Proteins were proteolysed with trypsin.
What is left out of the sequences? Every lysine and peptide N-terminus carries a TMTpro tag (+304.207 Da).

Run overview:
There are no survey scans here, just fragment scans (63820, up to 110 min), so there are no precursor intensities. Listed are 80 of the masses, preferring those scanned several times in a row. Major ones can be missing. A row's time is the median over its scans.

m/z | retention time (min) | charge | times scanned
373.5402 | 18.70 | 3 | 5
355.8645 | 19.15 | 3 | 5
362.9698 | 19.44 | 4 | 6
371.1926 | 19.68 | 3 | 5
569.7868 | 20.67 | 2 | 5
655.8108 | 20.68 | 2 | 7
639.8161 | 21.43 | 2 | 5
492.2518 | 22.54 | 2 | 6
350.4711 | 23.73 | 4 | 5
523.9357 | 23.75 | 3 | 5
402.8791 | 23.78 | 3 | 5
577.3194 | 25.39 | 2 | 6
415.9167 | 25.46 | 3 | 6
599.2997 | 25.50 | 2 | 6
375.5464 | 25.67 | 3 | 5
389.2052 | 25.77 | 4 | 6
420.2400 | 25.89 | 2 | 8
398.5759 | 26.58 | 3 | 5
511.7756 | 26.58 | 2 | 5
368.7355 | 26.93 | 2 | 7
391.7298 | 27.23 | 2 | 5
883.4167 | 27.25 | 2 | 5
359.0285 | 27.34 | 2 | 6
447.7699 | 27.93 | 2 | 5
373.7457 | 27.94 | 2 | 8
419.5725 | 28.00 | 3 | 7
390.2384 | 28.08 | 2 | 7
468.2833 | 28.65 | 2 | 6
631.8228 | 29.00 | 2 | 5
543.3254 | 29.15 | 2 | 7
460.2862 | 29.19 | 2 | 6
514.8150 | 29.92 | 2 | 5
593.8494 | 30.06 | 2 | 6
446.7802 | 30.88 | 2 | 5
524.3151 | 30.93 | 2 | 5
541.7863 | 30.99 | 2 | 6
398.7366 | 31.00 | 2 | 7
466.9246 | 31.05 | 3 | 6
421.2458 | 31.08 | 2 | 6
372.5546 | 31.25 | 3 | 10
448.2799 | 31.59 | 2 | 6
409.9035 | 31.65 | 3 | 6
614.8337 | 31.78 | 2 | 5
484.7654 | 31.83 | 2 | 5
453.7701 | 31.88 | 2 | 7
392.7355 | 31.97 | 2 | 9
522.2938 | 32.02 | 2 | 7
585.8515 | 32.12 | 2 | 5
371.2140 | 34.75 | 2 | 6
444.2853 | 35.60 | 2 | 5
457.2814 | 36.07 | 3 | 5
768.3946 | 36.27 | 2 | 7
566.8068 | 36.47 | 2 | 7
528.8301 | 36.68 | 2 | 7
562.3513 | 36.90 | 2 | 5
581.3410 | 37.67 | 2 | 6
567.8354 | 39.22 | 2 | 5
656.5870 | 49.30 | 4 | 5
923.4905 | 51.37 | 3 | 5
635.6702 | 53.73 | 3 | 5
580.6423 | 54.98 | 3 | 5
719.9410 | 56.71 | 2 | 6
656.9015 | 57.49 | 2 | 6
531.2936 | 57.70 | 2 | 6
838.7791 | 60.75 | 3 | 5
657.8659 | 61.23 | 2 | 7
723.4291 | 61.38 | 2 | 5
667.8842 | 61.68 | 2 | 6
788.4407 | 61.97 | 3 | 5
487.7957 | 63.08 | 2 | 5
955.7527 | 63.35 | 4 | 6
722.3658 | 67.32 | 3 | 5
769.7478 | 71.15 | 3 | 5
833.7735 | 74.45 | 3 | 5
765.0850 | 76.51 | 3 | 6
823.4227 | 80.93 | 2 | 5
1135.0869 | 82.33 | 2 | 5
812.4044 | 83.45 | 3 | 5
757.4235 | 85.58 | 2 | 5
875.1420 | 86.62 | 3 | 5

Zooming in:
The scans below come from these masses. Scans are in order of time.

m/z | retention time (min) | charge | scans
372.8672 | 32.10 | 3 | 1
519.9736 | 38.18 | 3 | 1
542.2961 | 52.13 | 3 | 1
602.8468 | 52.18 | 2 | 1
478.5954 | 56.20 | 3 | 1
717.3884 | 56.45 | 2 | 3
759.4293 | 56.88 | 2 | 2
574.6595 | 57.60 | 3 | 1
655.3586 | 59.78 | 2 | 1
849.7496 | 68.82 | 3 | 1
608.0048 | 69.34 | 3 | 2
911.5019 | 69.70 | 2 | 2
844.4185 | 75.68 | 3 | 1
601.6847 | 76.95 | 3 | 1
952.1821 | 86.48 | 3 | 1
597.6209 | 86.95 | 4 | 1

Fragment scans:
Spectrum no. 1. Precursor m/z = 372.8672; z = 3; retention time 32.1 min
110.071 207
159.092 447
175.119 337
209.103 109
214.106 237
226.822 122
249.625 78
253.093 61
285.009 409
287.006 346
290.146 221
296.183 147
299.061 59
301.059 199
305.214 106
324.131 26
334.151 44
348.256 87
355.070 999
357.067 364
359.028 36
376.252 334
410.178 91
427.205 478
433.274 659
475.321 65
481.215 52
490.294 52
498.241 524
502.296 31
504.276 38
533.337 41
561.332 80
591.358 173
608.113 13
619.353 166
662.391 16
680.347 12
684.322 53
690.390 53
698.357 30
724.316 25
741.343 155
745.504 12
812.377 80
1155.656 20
Candidate sequences:
  AGWAHDR, probability 0.99
Fragment annotation:
175.119: y1 +R
290.146: y2 +D
427.205: y3 +H
214.106: y3 2+
498.241: y4 +A
249.625: y4 2+
684.322: y5 +W
741.343: y6 +G
376.252: b1 +A
433.274: b2 +G
619.353: b3 +W
690.390: b4 +A
410.178: y3-NH3
481.215: y4-NH3
334.151: y5-NH3 2+
724.316: y6-NH3
348.256: a1
591.358: a3
662.391: a4
209.103: internal AH
253.093: internal HD
324.131: internal AHD
110.071: Imm-H
159.092: Imm-W
305.214: tag ion

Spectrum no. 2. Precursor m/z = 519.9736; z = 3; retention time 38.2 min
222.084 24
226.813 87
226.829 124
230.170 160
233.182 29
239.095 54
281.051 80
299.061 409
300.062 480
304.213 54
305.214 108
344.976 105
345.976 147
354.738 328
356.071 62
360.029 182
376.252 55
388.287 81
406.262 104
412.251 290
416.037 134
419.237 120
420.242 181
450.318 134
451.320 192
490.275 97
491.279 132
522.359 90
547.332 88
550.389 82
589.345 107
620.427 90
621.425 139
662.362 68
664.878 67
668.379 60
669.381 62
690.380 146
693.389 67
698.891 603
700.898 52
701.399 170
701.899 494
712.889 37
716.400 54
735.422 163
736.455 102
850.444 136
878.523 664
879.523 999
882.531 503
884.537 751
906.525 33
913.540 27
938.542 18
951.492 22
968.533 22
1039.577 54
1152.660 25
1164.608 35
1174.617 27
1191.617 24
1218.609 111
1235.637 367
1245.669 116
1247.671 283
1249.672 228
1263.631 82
Candidate sequences:
  TITDDTKR, probability 0.90
Fragment annotation:
304.213: y2 2+ +KR
354.738: y3 2+ +T
412.251: y4 2+ +D
1039.577: y6 +TD
1152.660: y7 +I
406.262: b1 +T
735.422: b4 +ITD
850.444: b5 +D
951.492: b6 +T
305.214: tag ion

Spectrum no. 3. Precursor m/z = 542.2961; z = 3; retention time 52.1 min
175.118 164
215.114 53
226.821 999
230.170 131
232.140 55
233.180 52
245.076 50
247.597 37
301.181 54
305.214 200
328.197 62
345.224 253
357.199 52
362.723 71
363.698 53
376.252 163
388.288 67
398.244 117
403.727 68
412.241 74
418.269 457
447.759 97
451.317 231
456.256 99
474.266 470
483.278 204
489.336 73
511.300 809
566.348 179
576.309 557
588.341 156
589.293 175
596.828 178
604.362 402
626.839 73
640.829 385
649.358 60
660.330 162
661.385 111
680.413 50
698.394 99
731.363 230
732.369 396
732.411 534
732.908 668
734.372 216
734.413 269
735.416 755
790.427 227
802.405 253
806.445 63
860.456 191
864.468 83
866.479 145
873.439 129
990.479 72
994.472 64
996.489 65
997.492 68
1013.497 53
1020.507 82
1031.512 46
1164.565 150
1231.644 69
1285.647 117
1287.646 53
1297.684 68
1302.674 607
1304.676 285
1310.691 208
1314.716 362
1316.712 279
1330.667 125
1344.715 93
Candidate sequences:
  RGSFAAAADELGR, probability 0.99
Fragment annotation:
175.118: y1 +R
232.140: y2 +G
345.224: y3 +L
474.266: y4 +E
589.293: y5 +D
660.330: y6 +A
731.363: y7 +A
802.405: y8 +A
873.439: y9 +A
1020.507: y10 +F
1164.565: y12 +GS
412.241: b5 2+
447.759: b6 2+ +A
483.278: b7 2+ +A
576.309: b9 2+ +AD
640.829: b10 2+ +E
215.114: y2-NH3
328.197: y3-NH3
456.256: y4-H2O
588.341: b3-NH3
735.416: b4-NH3
806.445: b5-NH3
403.727: b5-NH3 2+
305.214: tag ion

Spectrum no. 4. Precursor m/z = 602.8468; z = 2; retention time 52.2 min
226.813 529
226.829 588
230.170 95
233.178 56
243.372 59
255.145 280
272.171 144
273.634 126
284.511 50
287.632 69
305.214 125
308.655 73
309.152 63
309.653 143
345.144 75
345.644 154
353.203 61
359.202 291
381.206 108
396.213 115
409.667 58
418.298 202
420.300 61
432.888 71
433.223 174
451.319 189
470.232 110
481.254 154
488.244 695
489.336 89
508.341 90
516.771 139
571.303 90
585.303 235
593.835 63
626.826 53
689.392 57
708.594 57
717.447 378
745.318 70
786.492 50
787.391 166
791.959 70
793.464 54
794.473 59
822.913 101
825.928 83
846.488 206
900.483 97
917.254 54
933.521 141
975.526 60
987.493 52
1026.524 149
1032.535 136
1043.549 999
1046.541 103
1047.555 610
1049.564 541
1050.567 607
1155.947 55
Candidate sequences:
  IALDESPR, probability 0.98
Fragment annotation:
272.171: y2 +PR
359.202: y3 +S
488.244: y4 +E
787.391: y7 +ALD
418.298: b1 +I
489.336: b2 +A
717.447: b4 +LD
846.488: b5 +E
933.521: b6 +S
255.145: y2-NH3
470.232: y4-H2O
593.835: precursor-H2O 2+
305.214: tag ion

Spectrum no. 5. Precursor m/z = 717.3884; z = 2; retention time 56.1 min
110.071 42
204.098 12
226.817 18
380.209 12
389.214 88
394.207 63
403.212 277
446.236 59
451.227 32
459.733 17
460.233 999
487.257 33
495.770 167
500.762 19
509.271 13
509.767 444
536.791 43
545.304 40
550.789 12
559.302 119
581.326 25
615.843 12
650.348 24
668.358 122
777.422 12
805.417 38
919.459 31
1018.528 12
Candidate sequences:
  EFSHNVVLAN, probability 0.99
Fragment annotation:
204.098: y2 +AN
500.762: y9 2+
581.326: b2 +EF
668.358: b3 +S
805.417: b4 +H
919.459: b5 +N
460.233: b5 2+
1018.528: b6 +V
509.767: b6 2+
559.302: b7 2+ +V
615.843: b8 2+ +L
650.348: b3-H2O
451.227: b5-H2O 2+
550.789: b7-NH3 2+
777.422: a4
110.071: Imm-H

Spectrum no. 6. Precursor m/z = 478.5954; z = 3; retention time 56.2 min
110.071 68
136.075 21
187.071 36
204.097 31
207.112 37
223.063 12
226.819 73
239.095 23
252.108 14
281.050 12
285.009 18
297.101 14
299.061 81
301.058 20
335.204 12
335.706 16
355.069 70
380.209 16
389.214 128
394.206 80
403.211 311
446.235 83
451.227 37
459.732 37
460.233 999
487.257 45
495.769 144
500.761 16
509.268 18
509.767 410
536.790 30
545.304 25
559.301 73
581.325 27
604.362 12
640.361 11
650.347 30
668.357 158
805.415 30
The same neutral mass as scan 5, at another charge and at about the same time. Shared peaks include scan 5's b2, b3, b4, b5 2+, b6 2+, b7 2+, y2 and y9 2+.
Candidate sequences:
  EFSHNVVLAN, probability 0.99
Fragment annotation:
204.097: y2 +AN
500.761: y9 2+
581.325: b2 +EF
668.357: b3 +S
805.415: b4 +H
403.211: b4 2+
460.233: b5 2+ +N
509.767: b6 2+ +V
559.301: b7 2+ +V
187.071: y2-NH3
650.347: b3-H2O
394.206: b4-H2O 2+
451.227: b5-H2O 2+
640.361: a3
252.108: internal HN
110.071: Imm-H

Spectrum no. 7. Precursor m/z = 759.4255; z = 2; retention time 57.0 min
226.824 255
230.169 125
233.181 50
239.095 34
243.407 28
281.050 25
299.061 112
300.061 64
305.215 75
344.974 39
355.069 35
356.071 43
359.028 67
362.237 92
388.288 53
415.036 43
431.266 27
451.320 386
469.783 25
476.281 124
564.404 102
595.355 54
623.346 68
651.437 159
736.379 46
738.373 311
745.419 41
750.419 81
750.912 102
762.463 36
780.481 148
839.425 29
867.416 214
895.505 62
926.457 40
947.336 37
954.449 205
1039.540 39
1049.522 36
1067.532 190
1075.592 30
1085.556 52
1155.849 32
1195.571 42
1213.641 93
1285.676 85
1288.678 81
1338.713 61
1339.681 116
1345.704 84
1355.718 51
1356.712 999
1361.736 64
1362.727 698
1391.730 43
Candidate sequences:
  GNFDESLK, probability 0.99
Fragment annotation:
451.320: y1 +K
564.404: y2 +L
651.437: y3 +S
780.481: y4 +E
895.505: y5 +D
362.237: b1 +G
476.281: b2 +N
623.346: b3 +F
738.373: b4 +D
867.416: b5 +E
954.449: b6 +S
1067.532: b7 +L
762.463: y4-H2O
1049.522: b7-H2O
595.355: a3
839.425: a5
926.457: a6
1039.540: a7
750.419: precursor-H2O 2+
750.912: precursor-NH3 2+
305.215: tag ion

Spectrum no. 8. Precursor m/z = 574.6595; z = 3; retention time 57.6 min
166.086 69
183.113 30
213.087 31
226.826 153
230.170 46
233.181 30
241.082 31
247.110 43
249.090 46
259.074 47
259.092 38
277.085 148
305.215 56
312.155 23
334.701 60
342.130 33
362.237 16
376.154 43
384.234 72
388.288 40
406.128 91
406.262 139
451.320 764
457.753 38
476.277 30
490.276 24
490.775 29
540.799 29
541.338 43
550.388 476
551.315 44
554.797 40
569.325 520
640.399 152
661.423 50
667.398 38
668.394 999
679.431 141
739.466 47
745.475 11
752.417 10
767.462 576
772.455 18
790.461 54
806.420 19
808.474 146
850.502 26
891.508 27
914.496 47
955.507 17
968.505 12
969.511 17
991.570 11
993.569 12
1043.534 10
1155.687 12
Candidate sequences:
  TYVVM[Oxidation]EEVK, probability 0.99
Fragment annotation:
451.320: y1 +K
550.388: y2 +V
679.431: y3 +E
808.474: y4 +E
955.507: y5 +M[Oxidation]
406.262: b1 +T
569.325: b2 +Y
668.394: b3 +V
767.462: b4 +V
914.496: b5 +M[Oxidation]
1043.534: b6 +E
661.423: y3-H2O
790.461: y4-H2O
891.508: y5-CH4SO
551.315: b2-H2O
850.502: b5-CH4SO
640.399: a3
739.466: a4
241.082: internal EE-H2O
247.110: internal VM[Oxidation]
249.090: internal M[Oxidation]E-CO
259.074: internal M[Oxidation]E-H2O
259.092: internal EE
277.085: internal M[Oxidation]E
376.154: internal VM[Oxidation]E
406.128: internal M[Oxidation]EE
305.215: tag ion

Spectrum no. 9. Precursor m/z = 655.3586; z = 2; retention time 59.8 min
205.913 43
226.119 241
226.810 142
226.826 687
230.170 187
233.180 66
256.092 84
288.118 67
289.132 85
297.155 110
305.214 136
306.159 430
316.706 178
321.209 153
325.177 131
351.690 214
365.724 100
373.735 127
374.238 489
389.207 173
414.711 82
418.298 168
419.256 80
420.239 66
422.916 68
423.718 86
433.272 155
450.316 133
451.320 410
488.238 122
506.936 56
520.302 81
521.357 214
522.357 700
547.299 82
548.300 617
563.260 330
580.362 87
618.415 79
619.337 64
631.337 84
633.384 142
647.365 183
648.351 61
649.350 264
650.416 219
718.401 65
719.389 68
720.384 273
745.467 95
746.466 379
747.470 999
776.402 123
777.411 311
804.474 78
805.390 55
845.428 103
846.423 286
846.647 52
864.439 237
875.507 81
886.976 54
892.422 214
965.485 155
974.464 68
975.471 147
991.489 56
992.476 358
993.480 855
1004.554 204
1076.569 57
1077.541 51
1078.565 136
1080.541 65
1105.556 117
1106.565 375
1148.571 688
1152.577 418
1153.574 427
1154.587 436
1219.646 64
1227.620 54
Candidate sequences:
  LSIEGAEMR, probability 0.99
Fragment annotation:
306.159: y2 +MR
563.260: y5 +GAE
805.390: y7 +IE
892.422: y8 +S
418.298: b1 +L
618.415: b3 +SI
747.470: b4 +E
804.474: b5 +G
875.507: b6 +A
1004.554: b7 +E
289.132: y2-NH3
488.238: y4-H2O
305.214: tag ion
Probably co-isolated: QDTAGSELLPQAK [z=3] - y1 451.320, y2 522.357, b2 548.300, b3 649.350, y3 650.416, b4 720.384, b6 864.439, b7 993.480, b8 1106.565, b9 1219.646

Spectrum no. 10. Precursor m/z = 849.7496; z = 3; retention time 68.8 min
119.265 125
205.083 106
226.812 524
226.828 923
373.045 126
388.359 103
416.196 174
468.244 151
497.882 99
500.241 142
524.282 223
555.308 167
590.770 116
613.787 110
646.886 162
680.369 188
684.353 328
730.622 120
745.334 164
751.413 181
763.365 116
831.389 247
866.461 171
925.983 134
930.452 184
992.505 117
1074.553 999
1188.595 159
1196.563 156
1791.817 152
Candidate sequences:
  SYEM[Oxidation]VSLDNNPEPAGVFTTR, probability 0.90
Fragment annotation:
524.282: y4
680.369: y6 +GV
751.413: y7 +A
1074.553: y10 +PEP
1188.595: y11 +N
555.308: b2 +SY
684.353: b3 +E
831.389: b4 +M[Oxidation]
930.452: b5 +V
866.461: b5-CH4SO

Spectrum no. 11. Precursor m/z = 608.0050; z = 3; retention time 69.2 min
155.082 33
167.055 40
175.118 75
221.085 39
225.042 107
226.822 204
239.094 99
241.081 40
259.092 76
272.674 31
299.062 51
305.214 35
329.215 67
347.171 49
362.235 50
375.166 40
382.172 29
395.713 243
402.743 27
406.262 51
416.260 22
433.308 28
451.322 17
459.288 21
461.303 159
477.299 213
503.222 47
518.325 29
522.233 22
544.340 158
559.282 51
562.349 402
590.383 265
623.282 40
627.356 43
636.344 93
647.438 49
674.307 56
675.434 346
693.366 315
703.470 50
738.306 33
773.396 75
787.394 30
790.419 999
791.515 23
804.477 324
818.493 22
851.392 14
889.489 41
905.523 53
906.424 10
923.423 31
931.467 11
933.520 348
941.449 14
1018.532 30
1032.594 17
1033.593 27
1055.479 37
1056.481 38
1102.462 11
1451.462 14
Candidate sequences:
  GVTLEEVPGGYQLR, probability 0.99
Fragment annotation:
175.118: y1 +R
416.260: y3 +QL
636.344: y5 +GY
693.366: y6 +G
790.419: y7 +P
395.713: y7 2+
889.489: y8 +V
1018.532: y9 +E
362.235: b1 +G
461.303: b2 +V
562.349: b3 +T
675.434: b4 +L
804.477: b5 +E
933.520: b6 +E
1032.594: b7 +V
773.396: y7-NH3
544.340: b3-H2O
433.308: a2
647.438: a4
905.523: a6
155.082: internal PG
241.081: internal EE-H2O
259.092: internal EE
375.166: internal PGGY
503.222: internal PGGYQ
305.214: tag ion

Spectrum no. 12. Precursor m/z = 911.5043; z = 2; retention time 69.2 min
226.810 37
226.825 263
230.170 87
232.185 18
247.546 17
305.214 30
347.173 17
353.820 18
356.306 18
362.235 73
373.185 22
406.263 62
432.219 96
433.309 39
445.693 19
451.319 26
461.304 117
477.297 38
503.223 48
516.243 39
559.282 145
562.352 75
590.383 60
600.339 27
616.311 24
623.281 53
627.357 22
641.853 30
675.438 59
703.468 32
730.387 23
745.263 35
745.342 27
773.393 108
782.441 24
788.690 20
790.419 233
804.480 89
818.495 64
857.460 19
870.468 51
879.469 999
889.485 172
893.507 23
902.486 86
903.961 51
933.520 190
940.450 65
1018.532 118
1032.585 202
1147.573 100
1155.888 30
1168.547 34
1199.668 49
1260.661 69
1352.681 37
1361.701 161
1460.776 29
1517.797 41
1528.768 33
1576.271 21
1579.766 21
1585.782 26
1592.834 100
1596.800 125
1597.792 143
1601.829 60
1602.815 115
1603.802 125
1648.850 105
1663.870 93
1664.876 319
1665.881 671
Same neutral mass as scan 11, in a different charge state and at about the same time. Recurring here: scan 11's b3, b4, b5, b6, b7, y7, y8 and y9.
Candidate sequences:
  GVTLEEVPGGYQLR, probability 0.99
Fragment annotation:
790.419: y7
889.485: y8 +V
1018.532: y9 +E
1147.573: y10 +E
1260.661: y11 +L
1361.701: y12 +T
1460.776: y13 +V
362.235: b1 +G
461.304: b2 +V
562.352: b3 +T
675.438: b4 +L
804.480: b5 +E
933.520: b6 +E
1032.585: b7 +V
773.393: y7-NH3
1517.797: b12-NH3
433.309: a2
503.223: internal PGGYQ
616.311: internal PGGYQL
305.214: tag ion

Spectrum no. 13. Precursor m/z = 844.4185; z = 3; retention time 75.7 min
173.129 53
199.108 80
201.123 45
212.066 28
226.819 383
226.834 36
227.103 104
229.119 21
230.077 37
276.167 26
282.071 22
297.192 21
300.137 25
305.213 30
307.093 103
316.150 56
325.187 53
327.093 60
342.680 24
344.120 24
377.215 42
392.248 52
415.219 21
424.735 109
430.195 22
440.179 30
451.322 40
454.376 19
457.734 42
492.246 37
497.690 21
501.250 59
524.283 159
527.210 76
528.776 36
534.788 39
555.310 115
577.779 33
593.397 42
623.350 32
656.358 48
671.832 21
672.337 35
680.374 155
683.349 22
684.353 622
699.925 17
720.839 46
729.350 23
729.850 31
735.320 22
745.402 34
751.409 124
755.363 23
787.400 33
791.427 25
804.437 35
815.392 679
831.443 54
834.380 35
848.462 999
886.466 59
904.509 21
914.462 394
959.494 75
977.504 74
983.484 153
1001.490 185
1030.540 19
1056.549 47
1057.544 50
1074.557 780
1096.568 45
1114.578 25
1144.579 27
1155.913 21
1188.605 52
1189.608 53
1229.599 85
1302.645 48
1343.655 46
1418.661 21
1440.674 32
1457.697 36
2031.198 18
Compared with scan 10, the neutral mass is about 15.99 Da lighter. The peaks in common include scan 10's b2, b3, y4, y6, y7, y10 and y11. Shifted by that mass: scan 10's b4 to 815.392, b5 to 914.462.
Candidate sequences:
  SYEMVSLDNNPEPAGVFTTR, probability 0.99
Fragment annotation:
276.167: y2 +TR
377.215: y3 +T
524.283: y4 +F
623.350: y5 +V
680.374: y6 +G
751.409: y7 +A
848.462: y8 +P
424.735: y8 2+
977.504: y9 +E
1074.557: y10 +P
1188.605: y11 +N
1302.645: y12 +N
392.248: b1 +S
555.310: b2 +Y
684.353: b3 +E
815.392: b4 +M
914.462: b5 +V
1001.490: b6 +S
1114.578: b7 +L
1229.599: b8 +D
1343.655: b9 +N
1457.697: b10 +N
831.443: y8-NH3
959.494: y9-H2O
1056.549: y10-H2O
528.776: y10-H2O 2+
983.484: b6-H2O
1096.568: b7-H2O
1440.674: b10-NH3
656.358: a3
787.400: a4
886.466: a5
173.129: internal SL-CO
199.108: internal PE-CO
201.123: internal SL
227.103: internal PE
229.119: internal LD
230.077: internal DN
316.150: internal SLD
325.187: internal PAGV
344.120: internal DNN
415.219: internal VSLD
430.195: internal SLDN
305.213: tag ion
1057.544: y10-H2O M+1
1189.608: y11 M+1

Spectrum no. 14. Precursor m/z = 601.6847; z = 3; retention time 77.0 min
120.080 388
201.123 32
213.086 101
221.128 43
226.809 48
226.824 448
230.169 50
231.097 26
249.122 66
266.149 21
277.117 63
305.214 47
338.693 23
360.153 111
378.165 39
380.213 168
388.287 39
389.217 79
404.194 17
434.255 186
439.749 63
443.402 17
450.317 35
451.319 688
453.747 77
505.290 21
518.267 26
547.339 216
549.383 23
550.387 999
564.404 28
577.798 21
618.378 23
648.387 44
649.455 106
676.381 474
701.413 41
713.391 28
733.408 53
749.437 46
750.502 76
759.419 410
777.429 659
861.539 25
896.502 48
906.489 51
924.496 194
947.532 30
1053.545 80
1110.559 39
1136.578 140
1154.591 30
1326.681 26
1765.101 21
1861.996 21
Candidate sequences:
  ELETFETVVK, probability 0.99
Fragment annotation:
451.319: y1 +K
550.387: y2 +V
649.455: y3 +V
750.502: y4 +T
434.255: b1 +E
547.339: b2 +L
676.381: b3 +E
777.429: b4 +T
924.496: b5 +F
1053.545: b6 +E
1154.591: b7 +T
861.539: y5-H2O
759.419: b4-H2O
906.489: b5-H2O
1136.578: b7-H2O
648.387: a3
749.437: a4
896.502: a5
201.123: internal TV
213.086: internal ET-H2O
221.128: internal TF-CO
231.097: internal ET
249.122: internal TF
277.117: internal FE
360.153: internal ETF-H2O
378.165: internal ETF
120.080: Imm-F
305.214: tag ion

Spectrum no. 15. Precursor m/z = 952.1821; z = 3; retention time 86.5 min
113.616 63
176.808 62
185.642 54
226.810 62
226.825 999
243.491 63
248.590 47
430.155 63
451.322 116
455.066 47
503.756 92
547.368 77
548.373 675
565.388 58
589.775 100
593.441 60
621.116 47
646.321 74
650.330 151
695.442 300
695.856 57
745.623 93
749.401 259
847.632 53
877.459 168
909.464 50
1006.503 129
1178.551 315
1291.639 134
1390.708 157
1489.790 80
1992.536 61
Candidate sequences:
  TEDVQEGDLVVTGGLDNIFPK, probability 0.99
Fragment annotation:
451.322: y1 +K
548.373: y2 +P
695.442: y3 +F
650.330: b3 +TED
749.401: b4 +V
877.459: b5 +Q
1006.503: b6 +E
1178.551: b8 +GD
1291.639: b9 +L
1390.708: b10 +V
430.155: internal QEGD

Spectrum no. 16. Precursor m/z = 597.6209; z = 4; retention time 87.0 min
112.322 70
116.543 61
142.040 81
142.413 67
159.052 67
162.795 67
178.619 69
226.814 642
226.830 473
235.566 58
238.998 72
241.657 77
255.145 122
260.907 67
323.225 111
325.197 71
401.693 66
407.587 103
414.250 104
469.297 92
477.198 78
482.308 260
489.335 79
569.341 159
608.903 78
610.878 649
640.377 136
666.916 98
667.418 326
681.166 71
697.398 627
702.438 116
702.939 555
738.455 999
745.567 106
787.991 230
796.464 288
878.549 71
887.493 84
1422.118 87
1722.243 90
Candidate sequences: unknown

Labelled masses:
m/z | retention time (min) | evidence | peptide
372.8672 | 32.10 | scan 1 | AGWAHDR
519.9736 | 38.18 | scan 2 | TITDDTKR
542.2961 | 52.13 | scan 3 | RGSFAAAADELGR
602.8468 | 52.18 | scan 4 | IALDESPR
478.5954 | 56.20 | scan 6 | EFSHNVVLAN
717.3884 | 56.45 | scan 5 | EFSHNVVLAN
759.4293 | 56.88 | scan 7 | GNFDESLK
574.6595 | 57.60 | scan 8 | TYVVM[Oxidation]EEVK
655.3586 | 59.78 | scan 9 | LSIEGAEMR
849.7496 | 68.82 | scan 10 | SYEM[Oxidation]VSLDNNPEPAGVFTTR
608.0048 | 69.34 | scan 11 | GVTLEEVPGGYQLR
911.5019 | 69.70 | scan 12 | GVTLEEVPGGYQLR
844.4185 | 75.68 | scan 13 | SYEMVSLDNNPEPAGVFTTR
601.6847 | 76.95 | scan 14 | ELETFETVVK
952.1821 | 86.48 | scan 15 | TEDVQEGDLVVTGGLDNIFPK
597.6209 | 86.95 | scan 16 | not assigned